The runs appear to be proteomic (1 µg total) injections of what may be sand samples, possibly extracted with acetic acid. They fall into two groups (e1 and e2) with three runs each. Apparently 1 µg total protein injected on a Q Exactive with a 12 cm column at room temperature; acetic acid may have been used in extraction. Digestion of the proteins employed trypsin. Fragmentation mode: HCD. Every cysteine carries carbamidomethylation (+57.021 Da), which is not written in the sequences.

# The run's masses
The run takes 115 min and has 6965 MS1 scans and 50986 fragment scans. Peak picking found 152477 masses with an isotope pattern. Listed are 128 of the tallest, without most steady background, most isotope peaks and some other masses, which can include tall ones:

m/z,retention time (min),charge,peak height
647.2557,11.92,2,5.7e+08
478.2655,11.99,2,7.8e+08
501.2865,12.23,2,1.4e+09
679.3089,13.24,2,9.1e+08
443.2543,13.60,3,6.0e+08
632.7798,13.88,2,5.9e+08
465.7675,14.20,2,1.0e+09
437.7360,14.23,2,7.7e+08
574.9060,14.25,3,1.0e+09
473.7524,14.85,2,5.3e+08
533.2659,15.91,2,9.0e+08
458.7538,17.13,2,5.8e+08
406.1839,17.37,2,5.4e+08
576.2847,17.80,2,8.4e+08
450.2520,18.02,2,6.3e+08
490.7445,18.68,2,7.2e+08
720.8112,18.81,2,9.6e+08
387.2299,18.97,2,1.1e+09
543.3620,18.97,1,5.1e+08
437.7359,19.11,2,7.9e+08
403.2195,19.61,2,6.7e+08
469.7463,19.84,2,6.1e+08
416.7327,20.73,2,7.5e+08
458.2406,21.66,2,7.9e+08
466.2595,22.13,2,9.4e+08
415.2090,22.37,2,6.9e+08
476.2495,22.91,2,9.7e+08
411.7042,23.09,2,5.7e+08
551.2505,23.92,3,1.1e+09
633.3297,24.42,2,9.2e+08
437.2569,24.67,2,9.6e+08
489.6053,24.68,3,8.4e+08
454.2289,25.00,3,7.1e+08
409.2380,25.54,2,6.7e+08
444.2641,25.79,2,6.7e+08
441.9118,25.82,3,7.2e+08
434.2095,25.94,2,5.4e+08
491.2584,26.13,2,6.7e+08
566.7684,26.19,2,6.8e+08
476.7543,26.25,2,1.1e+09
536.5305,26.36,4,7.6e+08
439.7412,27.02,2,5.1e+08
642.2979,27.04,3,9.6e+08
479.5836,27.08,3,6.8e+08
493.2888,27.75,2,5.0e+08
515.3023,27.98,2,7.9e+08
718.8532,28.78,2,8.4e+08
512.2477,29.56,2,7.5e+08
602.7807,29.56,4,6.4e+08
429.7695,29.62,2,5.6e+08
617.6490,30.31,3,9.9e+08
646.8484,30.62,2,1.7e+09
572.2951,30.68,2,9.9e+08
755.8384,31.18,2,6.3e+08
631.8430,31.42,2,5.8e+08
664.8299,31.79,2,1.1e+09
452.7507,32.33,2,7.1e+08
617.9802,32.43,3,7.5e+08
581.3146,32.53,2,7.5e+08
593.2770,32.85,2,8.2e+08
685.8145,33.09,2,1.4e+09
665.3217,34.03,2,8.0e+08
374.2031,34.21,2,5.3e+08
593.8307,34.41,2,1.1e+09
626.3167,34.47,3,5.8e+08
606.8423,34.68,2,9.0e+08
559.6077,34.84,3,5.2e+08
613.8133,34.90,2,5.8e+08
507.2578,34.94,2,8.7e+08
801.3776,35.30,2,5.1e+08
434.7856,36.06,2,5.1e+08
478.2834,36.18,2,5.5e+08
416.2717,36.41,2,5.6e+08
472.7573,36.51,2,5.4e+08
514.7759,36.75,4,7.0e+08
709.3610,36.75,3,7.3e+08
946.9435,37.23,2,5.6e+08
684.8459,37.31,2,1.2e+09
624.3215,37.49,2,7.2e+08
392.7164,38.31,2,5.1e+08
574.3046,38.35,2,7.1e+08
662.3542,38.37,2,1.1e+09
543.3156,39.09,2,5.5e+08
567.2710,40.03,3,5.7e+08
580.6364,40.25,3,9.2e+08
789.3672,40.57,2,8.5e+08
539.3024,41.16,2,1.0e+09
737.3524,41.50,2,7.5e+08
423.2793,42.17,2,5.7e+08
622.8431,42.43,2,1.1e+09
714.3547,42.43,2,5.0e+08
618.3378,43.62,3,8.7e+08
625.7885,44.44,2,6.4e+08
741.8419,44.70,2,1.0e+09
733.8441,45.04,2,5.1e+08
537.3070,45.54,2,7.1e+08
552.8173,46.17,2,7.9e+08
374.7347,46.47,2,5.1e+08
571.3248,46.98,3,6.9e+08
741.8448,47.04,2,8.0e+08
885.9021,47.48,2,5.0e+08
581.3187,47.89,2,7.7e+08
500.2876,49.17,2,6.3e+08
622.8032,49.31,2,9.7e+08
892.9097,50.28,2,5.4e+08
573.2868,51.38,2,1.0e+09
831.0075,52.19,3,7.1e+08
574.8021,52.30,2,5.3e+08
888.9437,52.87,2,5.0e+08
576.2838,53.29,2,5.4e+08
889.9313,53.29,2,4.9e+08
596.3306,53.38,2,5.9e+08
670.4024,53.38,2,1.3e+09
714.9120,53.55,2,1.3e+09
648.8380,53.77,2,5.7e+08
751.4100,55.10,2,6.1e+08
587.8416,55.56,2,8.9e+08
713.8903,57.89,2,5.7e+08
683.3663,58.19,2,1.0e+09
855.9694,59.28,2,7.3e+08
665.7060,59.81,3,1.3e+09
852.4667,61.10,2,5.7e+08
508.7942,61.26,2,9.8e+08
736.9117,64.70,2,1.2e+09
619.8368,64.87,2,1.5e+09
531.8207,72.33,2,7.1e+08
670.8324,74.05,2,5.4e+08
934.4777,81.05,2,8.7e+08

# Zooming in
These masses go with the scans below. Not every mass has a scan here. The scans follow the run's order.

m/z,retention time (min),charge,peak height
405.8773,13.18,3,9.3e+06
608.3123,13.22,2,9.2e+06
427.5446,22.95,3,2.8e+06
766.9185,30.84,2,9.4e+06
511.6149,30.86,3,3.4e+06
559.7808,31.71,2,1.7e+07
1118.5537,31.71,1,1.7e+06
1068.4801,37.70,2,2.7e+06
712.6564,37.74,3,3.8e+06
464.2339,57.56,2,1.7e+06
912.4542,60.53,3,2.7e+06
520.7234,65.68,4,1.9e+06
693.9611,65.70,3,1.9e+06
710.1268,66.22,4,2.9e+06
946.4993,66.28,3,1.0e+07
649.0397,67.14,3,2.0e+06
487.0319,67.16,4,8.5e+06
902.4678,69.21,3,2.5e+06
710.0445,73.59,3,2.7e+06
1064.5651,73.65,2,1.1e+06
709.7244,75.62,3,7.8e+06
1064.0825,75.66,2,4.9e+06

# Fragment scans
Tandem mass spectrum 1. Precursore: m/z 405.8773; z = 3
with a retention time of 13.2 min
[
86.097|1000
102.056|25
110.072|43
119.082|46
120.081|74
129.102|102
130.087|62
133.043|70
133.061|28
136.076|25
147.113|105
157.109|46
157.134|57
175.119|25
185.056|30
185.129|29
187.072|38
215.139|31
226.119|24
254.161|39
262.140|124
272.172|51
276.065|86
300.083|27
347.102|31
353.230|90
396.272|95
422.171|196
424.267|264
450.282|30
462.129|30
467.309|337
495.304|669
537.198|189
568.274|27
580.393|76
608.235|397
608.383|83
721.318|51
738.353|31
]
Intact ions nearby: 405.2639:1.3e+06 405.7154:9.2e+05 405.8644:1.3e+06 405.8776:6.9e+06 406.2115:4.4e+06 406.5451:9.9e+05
Candidate: RPVAAIADCDK
Match confidence: confident
Identified fragments:
m/z 147.113: y1
m/z 262.140: y2
m/z 422.171: y3
m/z 537.198: y4
m/z 608.235: y5
m/z 721.318: y6
m/z 254.161: b2
m/z 353.230: b3
m/z 424.267: b4
m/z 495.304: b5
m/z 608.383: b6
m/z 129.102: y1-18
m/z 130.087: y1-17
m/z 396.272: a4
m/z 467.309: a5
m/z 580.393: a6
m/z 157.134: int. AI-28
m/z 185.129: int. AI
m/z 187.072: int. AD
m/z 276.065: int. DC
m/z 347.102: int. ADC
m/z 462.129: int. ADCD
m/z 86.097: imm L/I
m/z 133.043: imm C(cam)

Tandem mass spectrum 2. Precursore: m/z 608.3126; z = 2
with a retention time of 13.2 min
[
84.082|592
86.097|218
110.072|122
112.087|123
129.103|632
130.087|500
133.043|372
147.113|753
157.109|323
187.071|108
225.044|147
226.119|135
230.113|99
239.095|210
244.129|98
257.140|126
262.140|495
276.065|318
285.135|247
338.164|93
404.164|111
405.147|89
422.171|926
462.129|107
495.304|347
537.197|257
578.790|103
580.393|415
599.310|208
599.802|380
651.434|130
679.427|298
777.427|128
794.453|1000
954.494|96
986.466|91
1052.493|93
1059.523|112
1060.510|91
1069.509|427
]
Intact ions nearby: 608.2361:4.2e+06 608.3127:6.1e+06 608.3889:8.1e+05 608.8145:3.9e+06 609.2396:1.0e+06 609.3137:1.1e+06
Same neutral mass as scan 1, in a different charge state and at about the same time. The peaks in common include scan 1's b5, y1, y2, y3 and y4.
Candidate: RPVAAIADCDK
Match confidence: confident
Identified fragments:
m/z 147.113: y1
m/z 262.140: y2
m/z 422.171: y3
m/z 537.197: y4
m/z 1059.523: y10
m/z 495.304: b5
m/z 679.427: b7
m/z 794.453: b8
m/z 1069.509: b10
m/z 129.103: y1-18
m/z 130.087: y1-17
m/z 244.129: y2-18
m/z 404.164: y3-18
m/z 405.147: y3-17
m/z 777.427: b8-17
m/z 1052.493: b10-17
m/z 651.434: a7
m/z 599.310: precursor-18^2
m/z 599.802: precursor-17^2
m/z 187.071: int. AD
m/z 276.065: int. DC
m/z 462.129: int. ADCD
m/z 84.082: imm K-17
m/z 86.097: imm L/I
m/z 112.087: imm R-17
m/z 133.043: imm C(cam)

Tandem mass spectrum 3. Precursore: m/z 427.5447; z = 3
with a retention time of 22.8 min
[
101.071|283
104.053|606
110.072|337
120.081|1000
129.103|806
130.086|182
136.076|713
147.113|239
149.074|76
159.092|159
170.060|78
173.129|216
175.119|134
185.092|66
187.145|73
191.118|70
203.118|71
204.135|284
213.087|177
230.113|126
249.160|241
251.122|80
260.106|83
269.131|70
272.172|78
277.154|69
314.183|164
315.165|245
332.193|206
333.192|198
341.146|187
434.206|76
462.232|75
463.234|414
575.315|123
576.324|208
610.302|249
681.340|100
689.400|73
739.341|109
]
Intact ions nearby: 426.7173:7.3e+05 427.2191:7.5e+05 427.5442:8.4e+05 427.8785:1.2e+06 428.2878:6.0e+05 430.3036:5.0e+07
Candidate: MKPDQAFMQGK
Match confidence: confident
Identified fragments:
m/z 147.113: y1
m/z 204.135: y2
m/z 332.193: y3
m/z 463.234: y4
m/z 610.302: y5
m/z 681.340: y6
m/z 129.103: y1-18
m/z 130.086: y1-17
m/z 314.183: y3-18
m/z 315.165: y3-17
m/z 185.092: int. PD-28
m/z 213.087: int. PD
m/z 260.106: int. MQ
m/z 341.146: int. PDQ
m/z 101.071: imm Q
m/z 104.053: imm M
m/z 120.081: imm F

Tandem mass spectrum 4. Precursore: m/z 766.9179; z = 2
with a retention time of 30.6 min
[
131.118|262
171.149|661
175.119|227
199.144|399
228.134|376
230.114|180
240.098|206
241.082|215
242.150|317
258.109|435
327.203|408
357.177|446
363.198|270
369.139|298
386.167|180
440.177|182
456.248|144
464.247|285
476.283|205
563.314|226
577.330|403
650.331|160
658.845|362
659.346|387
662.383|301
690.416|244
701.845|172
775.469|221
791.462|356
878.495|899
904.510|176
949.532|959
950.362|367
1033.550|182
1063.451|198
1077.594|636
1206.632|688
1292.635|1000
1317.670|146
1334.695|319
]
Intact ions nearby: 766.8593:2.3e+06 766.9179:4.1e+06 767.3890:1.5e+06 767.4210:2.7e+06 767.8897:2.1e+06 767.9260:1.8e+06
Candidate: VVQEQASTLTLTSR
Match confidence: confident
Identified fragments:
m/z 175.119: y1
m/z 363.198: y3
m/z 476.283: y4
m/z 577.330: y5
m/z 690.416: y6
m/z 791.462: y7
m/z 878.495: y8
m/z 949.532: y9
m/z 1077.594: y10
m/z 1206.632: y11
m/z 1334.695: y12
m/z 199.144: b2
m/z 327.203: b3
m/z 456.248: b4
m/z 1317.670: y12-17
m/z 658.845: y12-18^2
m/z 171.149: a2
m/z 228.134: int. VQ
m/z 230.114: int. QE-28
m/z 240.098: int. QE-18
m/z 258.109: int. QE
m/z 357.177: int. VQE
m/z 386.167: int. QEQ
m/z 659.346: y12-18^2 M+1

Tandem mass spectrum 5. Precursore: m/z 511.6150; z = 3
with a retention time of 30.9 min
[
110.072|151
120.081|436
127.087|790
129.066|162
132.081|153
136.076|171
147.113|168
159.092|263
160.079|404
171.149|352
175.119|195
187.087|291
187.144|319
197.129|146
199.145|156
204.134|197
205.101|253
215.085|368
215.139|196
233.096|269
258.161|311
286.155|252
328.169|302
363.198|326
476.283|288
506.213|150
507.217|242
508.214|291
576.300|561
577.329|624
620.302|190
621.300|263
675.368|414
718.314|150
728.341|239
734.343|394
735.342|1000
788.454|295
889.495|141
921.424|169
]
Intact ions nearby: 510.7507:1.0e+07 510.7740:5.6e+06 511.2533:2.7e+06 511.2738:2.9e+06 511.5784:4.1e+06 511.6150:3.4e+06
Same neutral mass as scan 4, in a different charge state and at about the same time. Shared peaks include that scan's b2, y1, y3, y4 and y5.
Candidate: VVQEQASTLTLTSR
Match confidence: fairly confident
Identified fragments:
m/z 175.119: y1
m/z 363.198: y3
m/z 476.283: y4
m/z 577.329: y5
m/z 199.145: b2
m/z 171.149: a2

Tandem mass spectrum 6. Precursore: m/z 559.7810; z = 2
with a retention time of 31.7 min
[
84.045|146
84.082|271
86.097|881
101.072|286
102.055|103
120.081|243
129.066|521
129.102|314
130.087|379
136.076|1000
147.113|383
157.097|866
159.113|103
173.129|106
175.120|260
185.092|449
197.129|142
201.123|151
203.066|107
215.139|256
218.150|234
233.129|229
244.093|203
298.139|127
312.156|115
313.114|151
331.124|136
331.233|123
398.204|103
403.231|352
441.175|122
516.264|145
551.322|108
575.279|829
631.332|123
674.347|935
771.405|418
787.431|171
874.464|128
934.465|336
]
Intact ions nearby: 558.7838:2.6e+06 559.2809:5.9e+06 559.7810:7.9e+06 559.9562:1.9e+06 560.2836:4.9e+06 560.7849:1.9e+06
Candidate: SPYGYGYIAK
Match confidence: confident
Identified fragments:
m/z 147.113: y1
m/z 218.150: y2
m/z 331.233: y3
m/z 551.322: y5
m/z 771.405: y7
m/z 934.465: y8
m/z 516.264: y9^2
m/z 185.092: b2
m/z 129.102: y1-18
m/z 130.087: y1-17
m/z 201.123: y2-17
m/z 157.097: a2
m/z 441.175: int. YGYG
m/z 84.082: imm K-17
m/z 86.097: imm L/I
m/z 136.076: imm Y

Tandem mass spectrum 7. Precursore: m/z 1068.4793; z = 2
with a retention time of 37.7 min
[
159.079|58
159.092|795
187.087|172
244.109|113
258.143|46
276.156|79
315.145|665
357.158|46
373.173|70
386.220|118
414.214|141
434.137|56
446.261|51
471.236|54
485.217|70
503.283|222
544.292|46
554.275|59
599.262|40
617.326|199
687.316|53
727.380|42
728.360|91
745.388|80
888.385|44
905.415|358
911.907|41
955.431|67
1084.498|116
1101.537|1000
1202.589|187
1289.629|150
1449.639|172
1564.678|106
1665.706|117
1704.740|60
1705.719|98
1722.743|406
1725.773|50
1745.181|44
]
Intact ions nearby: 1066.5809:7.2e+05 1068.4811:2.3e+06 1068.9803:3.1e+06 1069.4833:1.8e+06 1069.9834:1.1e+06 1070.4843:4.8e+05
Candidate: AGWVGTDCSTPVCQNGGIEK
Match confidence: confident
Identified fragments:
m/z 276.156: y2
m/z 446.261: y4
m/z 503.283: y5
m/z 617.326: y6
m/z 745.388: y7
m/z 905.415: y8
m/z 1101.537: y10
m/z 1202.589: y11
m/z 1289.629: y12
m/z 1449.639: y13
m/z 1564.678: y14
m/z 1665.706: y15
m/z 1722.743: y16
m/z 315.145: b3
m/z 414.214: b4
m/z 471.236: b5
m/z 687.316: b7
m/z 258.143: y2-18
m/z 727.380: y7-18
m/z 728.360: y7-17
m/z 888.385: y8-17
m/z 1084.498: y10-17
m/z 1704.740: y16-18
m/z 1705.719: y16-17
m/z 554.275: b6-18
m/z 386.220: a4
m/z 244.109: int. GW
m/z 357.158: int. PVC
m/z 373.173: int. VGTD
m/z 434.137: int. GTDC
m/z 485.217: int. PVCQ
m/z 599.262: int. PVCQN
m/z 159.092: imm W

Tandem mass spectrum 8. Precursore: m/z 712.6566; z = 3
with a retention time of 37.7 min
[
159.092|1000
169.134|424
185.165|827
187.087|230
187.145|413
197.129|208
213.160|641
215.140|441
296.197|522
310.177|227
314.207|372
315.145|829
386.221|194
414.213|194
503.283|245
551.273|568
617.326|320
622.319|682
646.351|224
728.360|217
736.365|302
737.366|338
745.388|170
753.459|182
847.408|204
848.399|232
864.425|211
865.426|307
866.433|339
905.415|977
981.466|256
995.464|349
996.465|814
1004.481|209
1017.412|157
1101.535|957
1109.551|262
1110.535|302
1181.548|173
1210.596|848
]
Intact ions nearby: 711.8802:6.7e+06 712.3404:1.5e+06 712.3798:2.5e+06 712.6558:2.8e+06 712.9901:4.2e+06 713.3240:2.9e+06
Same neutral mass as scan 7, in a different charge state and at about the same time. The peaks in common include that scan's b3, b4, y5, y6, y7, y8 and y10.
Candidate: AGWVGTDCSTPVCQNGGIEK
Match confidence: fairly confident
Identified fragments:
m/z 503.283: y5
m/z 617.326: y6
m/z 745.388: y7
m/z 905.415: y8
m/z 1004.481: y9
m/z 1101.535: y10
m/z 551.273: y10^2
m/z 315.145: b3
m/z 414.213: b4
m/z 728.360: y7-17
m/z 1017.412: b10-18
m/z 386.221: a4
m/z 159.092: imm W
Another precursor seems to contribute: IVTIMQNPSQYK, charge 2, m/z 711.38; its peaks: b2 213.160, y2 310.177, b3 314.207, y5 622.319, y6 736.365, y7 864.425, y8 995.464

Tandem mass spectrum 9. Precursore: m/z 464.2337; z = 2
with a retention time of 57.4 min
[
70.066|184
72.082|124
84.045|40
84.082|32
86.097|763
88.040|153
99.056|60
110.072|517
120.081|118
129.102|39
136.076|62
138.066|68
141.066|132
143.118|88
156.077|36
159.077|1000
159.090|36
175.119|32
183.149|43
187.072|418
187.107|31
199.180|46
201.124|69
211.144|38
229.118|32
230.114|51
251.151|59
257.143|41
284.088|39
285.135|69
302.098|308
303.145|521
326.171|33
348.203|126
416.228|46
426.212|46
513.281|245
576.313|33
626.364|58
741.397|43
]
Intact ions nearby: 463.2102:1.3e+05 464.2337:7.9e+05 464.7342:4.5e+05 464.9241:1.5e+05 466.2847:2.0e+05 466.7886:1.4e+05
Candidate: DADLPLHF
Match confidence: confident
Identified fragments:
m/z 303.145: y2
m/z 416.228: y3
m/z 513.281: y4
m/z 257.143: y4^2
m/z 626.364: y5
m/z 741.397: y6
m/z 187.072: b2
m/z 302.098: b3
m/z 285.135: y2-18
m/z 284.088: b3-18
m/z 88.040: a1
m/z 159.077: a2
m/z 183.149: int. LP-28
m/z 201.124: int. DL-28
m/z 211.144: int. LP
m/z 229.118: int. DL
m/z 251.151: int. LH
m/z 326.171: int. DLP
m/z 348.203: int. PLH
m/z 70.066: imm P
m/z 86.097: imm L/I
m/z 110.072: imm H
m/z 120.081: imm F

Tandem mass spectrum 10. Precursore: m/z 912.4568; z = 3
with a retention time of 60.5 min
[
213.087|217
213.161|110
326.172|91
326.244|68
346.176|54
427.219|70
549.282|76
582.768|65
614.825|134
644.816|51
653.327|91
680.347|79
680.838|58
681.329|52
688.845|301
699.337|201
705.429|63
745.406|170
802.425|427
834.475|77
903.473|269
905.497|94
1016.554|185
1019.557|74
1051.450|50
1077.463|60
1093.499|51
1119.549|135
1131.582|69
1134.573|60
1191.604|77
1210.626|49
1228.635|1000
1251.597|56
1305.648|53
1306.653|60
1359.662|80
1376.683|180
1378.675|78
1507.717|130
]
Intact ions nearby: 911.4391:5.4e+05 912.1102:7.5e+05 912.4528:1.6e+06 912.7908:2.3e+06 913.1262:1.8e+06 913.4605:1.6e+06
Candidate: LVILHEEANDGNAMPDLTGPVGMVSR
Match confidence: confident
Identified fragments:
m/z 549.282: y5
m/z 745.406: y7
m/z 802.425: y8
m/z 903.473: y9
m/z 1016.554: y10
m/z 1131.582: y11
m/z 1228.635: y12
m/z 614.825: y12^2
m/z 1359.662: y13
m/z 680.347: y13^2
m/z 213.161: b2
m/z 326.244: b3
m/z 705.429: b6
m/z 834.475: b7
m/z 1019.557: b9
m/z 1134.573: b10
m/z 1191.604: b11
m/z 1305.648: b12
m/z 653.327: b12^2
m/z 1376.683: b13
m/z 688.845: b13^2
m/z 1507.717: b14
m/z 1210.626: y12-18
m/z 644.816: b12-17^2
m/z 213.087: int. PD
m/z 326.172: int. PDL
m/z 427.219: int. PDLT
m/z 1306.653: b12 M+1

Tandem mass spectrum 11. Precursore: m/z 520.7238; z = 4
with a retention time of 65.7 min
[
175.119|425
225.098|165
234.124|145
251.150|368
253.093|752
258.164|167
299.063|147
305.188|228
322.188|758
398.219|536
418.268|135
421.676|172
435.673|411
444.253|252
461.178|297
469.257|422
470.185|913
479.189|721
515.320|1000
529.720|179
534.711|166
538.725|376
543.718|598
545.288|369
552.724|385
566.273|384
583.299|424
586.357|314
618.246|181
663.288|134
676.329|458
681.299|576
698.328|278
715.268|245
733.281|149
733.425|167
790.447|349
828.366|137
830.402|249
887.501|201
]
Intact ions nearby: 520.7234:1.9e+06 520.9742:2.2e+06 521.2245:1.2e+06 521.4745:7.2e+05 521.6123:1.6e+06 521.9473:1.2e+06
Candidate: DHTESYHSFMFDNFFR
Match confidence: confident
Identified fragments:
m/z 175.119: y1
m/z 322.188: y2
m/z 469.257: y3
m/z 583.299: y4
m/z 698.328: y5
m/z 253.093: b2
m/z 733.281: b6
m/z 435.673: b7^2
m/z 479.189: b8^2
m/z 552.724: b9^2
m/z 618.246: b10^2
m/z 566.273: y4-17
m/z 681.299: y5-17
m/z 828.366: y6-17
m/z 715.268: b6-18
m/z 470.185: b8-18^2
m/z 543.718: b9-18^2
m/z 225.098: a2
Another precursor seems to contribute: LHFFMPGFAPLSAK, charge 3, m/z 521.61; its peaks: b2 251.150, b3 398.219, y4 418.268, y5 515.320, b4 545.288, y6 586.357, b5 676.329, y7 733.425, y8 790.447, b7 830.402, y9 887.501

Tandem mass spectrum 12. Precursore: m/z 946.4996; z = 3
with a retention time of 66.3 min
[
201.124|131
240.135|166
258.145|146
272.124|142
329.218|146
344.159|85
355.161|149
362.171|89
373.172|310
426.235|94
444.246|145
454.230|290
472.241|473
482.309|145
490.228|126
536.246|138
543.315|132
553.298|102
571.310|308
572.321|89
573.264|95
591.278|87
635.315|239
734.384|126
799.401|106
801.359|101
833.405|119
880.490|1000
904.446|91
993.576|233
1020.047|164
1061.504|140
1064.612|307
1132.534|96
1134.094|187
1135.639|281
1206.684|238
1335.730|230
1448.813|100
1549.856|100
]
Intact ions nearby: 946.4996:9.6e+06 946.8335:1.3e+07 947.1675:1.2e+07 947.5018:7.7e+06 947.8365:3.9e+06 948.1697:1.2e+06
Candidate: VTGVDVPMPYTQTLEAAALPTAEHVVK
Match confidence: confident
Identified fragments:
m/z 482.309: y4
m/z 880.490: y8
m/z 993.576: y9
m/z 1064.612: y10
m/z 1135.639: y11
m/z 1206.684: y12
m/z 1335.730: y13
m/z 1448.813: y14
m/z 1549.856: y15
m/z 1020.047: y19^2
m/z 1134.094: y21^2
m/z 201.124: b2
m/z 258.145: b3
m/z 472.241: b5
m/z 571.310: b6
m/z 799.401: b8
m/z 240.135: b3-18
m/z 454.230: b5-18
m/z 553.298: b6-18
m/z 444.246: a5
m/z 543.315: a6
m/z 272.124: int. GVD
m/z 344.159: int. PYT-18
m/z 362.171: int. PYT
m/z 373.172: int. TGVD
m/z 490.228: int. PYTQ
m/z 536.246: int. PTAEH
m/z 591.278: int. PYTQT
m/z 635.315: int. PTAEHV

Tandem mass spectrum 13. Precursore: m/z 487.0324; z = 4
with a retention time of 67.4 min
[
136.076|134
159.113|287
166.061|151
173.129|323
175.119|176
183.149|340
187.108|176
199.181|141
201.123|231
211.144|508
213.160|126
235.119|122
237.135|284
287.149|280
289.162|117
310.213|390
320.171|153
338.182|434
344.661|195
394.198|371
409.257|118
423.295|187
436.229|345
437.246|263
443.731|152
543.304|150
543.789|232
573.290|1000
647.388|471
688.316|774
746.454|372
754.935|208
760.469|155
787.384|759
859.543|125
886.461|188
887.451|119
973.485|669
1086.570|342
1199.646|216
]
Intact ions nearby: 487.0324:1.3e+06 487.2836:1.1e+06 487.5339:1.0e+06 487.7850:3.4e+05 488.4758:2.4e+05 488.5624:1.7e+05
Candidate: VTVHPLVLLSVVDHFNR
Match confidence: confident
Identified fragments:
m/z 175.119: y1
m/z 289.162: y2
m/z 436.229: y3
m/z 573.290: y4
m/z 287.149: y4^2
m/z 688.316: y5
m/z 344.661: y5^2
m/z 787.384: y6
m/z 394.198: y6^2
m/z 886.461: y7
m/z 443.731: y7^2
m/z 973.485: y8
m/z 1086.570: y9
m/z 543.789: y9^2
m/z 1199.646: y10
m/z 754.935: y13^2
m/z 201.123: b2
m/z 437.246: b4
m/z 647.388: b6
m/z 746.454: b7
m/z 859.543: b8
m/z 173.129: a2
m/z 409.257: a4
m/z 159.113: int. SV-28
m/z 183.149: int. PL-28
m/z 187.108: int. SV
m/z 211.144: int. PL
m/z 213.160: int. LV
m/z 235.119: int. HP
m/z 237.135: int. VH
m/z 310.213: int. PLV
m/z 320.171: int. TVH-18
m/z 338.182: int. TVH
m/z 423.295: int. PLVL

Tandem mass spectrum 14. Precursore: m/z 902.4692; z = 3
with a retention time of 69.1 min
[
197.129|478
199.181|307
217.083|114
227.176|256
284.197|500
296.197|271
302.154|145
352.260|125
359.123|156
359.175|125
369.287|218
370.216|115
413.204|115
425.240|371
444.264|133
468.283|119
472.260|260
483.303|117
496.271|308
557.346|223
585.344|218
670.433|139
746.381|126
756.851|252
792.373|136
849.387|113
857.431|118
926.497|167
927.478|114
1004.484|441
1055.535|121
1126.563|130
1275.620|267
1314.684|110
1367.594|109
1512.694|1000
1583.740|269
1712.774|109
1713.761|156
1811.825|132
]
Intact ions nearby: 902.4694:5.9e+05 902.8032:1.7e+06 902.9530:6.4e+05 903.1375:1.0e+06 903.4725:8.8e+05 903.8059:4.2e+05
Candidate: LLGLMGIPVVEAPCEAEAQCAHLVK
Match confidence: fairly confident
Identified fragments:
m/z 926.497: y8
m/z 1055.535: y9
m/z 1126.563: y10
m/z 1512.694: y13
m/z 756.851: y13^2
m/z 1583.740: y14
m/z 792.373: y14^2
m/z 1712.774: y15
m/z 1811.825: y16
m/z 1004.484: y18^2
m/z 227.176: b2
m/z 284.197: b3
m/z 585.344: b6
m/z 199.181: a2
m/z 557.346: a6
m/z 197.129: int. PV
m/z 296.197: int. PVV
m/z 302.154: int. GLM
m/z 359.175: int. GLMG
m/z 425.240: int. PVVE

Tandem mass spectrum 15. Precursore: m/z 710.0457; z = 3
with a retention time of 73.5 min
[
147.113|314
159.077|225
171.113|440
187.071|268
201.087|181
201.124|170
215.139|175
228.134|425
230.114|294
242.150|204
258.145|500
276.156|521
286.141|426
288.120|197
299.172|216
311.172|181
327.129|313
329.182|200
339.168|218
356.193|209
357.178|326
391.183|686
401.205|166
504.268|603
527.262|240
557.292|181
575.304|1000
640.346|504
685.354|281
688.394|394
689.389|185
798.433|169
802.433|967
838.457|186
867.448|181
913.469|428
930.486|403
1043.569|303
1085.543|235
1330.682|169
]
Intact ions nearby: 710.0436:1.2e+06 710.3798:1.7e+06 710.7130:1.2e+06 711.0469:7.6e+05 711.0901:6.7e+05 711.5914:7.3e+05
Candidate: AVGEVTQLSAELQNLALDEK
Match confidence: confident
Identified fragments:
m/z 147.113: y1
m/z 276.156: y2
m/z 391.183: y3
m/z 504.268: y4
m/z 575.304: y5
m/z 688.394: y6
m/z 802.433: y7
m/z 930.486: y8
m/z 1043.569: y9
m/z 1330.682: y12
m/z 171.113: b2
m/z 228.134: b3
m/z 357.178: b4
m/z 557.292: b6
m/z 685.354: b7
m/z 798.433: b8
m/z 1085.543: b11
m/z 258.145: y2-18
m/z 913.469: y8-17
m/z 339.168: b4-18
m/z 867.448: b9-18
m/z 329.182: a4
m/z 159.077: int. SA
m/z 187.071: int. GE
m/z 201.087: int. AE
m/z 201.124: int. VT
m/z 230.114: int. TQ
m/z 242.150: int. QL
m/z 286.141: int. VGE
m/z 288.120: int. SAE
m/z 299.172: int. NLA
m/z 356.193: int. LQN
m/z 401.205: int. LSAE

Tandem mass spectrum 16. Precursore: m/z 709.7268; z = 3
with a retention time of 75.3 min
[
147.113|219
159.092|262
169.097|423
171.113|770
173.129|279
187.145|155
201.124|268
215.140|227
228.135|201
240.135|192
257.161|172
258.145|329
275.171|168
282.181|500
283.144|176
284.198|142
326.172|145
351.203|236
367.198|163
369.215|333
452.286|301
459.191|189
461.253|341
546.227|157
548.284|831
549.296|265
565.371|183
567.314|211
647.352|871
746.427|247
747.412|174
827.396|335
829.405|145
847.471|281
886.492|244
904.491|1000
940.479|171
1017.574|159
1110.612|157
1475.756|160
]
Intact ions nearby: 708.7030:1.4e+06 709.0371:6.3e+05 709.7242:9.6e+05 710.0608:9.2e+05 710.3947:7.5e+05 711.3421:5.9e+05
Candidate: VALPALSPTMELGTVVSWQK
Match confidence: confident
Identified fragments:
m/z 147.113: y1
m/z 275.171: y2
m/z 461.253: y3
m/z 548.284: y4
m/z 647.352: y5
m/z 746.427: y6
m/z 847.471: y7
m/z 904.491: y8
m/z 1017.574: y9
m/z 1475.756: y13
m/z 171.113: b2
m/z 284.198: b3
m/z 452.286: b5
m/z 565.371: b6
m/z 257.161: y2-18
m/z 258.145: y2-17
m/z 169.097: int. PA
m/z 173.129: int. LS-28
m/z 201.124: int. LS
m/z 282.181: int. ALP
m/z 369.215: int. PALS
m/z 459.191: int. PTME
m/z 567.314: int. PALSPT
m/z 159.092: imm W

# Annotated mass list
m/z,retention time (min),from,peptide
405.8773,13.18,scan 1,RPVAAIADCDK
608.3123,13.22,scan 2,RPVAAIADCDK
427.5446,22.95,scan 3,MKPDQAFMQGK
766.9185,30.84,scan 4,VVQEQASTLTLTSR
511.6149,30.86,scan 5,VVQEQASTLTLTSR
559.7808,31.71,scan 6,SPYGYGYIAK
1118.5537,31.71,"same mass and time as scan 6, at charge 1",SPYGYGYIAK
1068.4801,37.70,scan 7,AGWVGTDCSTPVCQNGGIEK
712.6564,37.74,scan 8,AGWVGTDCSTPVCQNGGIEK
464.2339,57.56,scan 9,DADLPLHF
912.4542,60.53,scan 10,LVILHEEANDGNAMPDLTGPVGMVSR
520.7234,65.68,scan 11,DHTESYHSFMFDNFFR
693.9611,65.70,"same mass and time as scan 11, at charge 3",DHTESYHSFMFDNFFR
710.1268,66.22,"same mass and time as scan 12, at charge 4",VTGVDVPMPYTQTLEAAALPTAEHVVK
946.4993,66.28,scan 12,VTGVDVPMPYTQTLEAAALPTAEHVVK
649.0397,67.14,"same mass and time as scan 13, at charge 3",VTVHPLVLLSVVDHFNR
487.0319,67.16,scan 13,VTVHPLVLLSVVDHFNR
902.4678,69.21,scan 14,LLGLMGIPVVEAPCEAEAQCAHLVK
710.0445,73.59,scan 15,AVGEVTQLSAELQNLALDEK
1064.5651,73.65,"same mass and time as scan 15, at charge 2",AVGEVTQLSAELQNLALDEK
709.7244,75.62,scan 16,VALPALSPTMELGTVVSWQK
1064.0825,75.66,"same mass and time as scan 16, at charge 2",VALPALSPTMELGTVVSWQK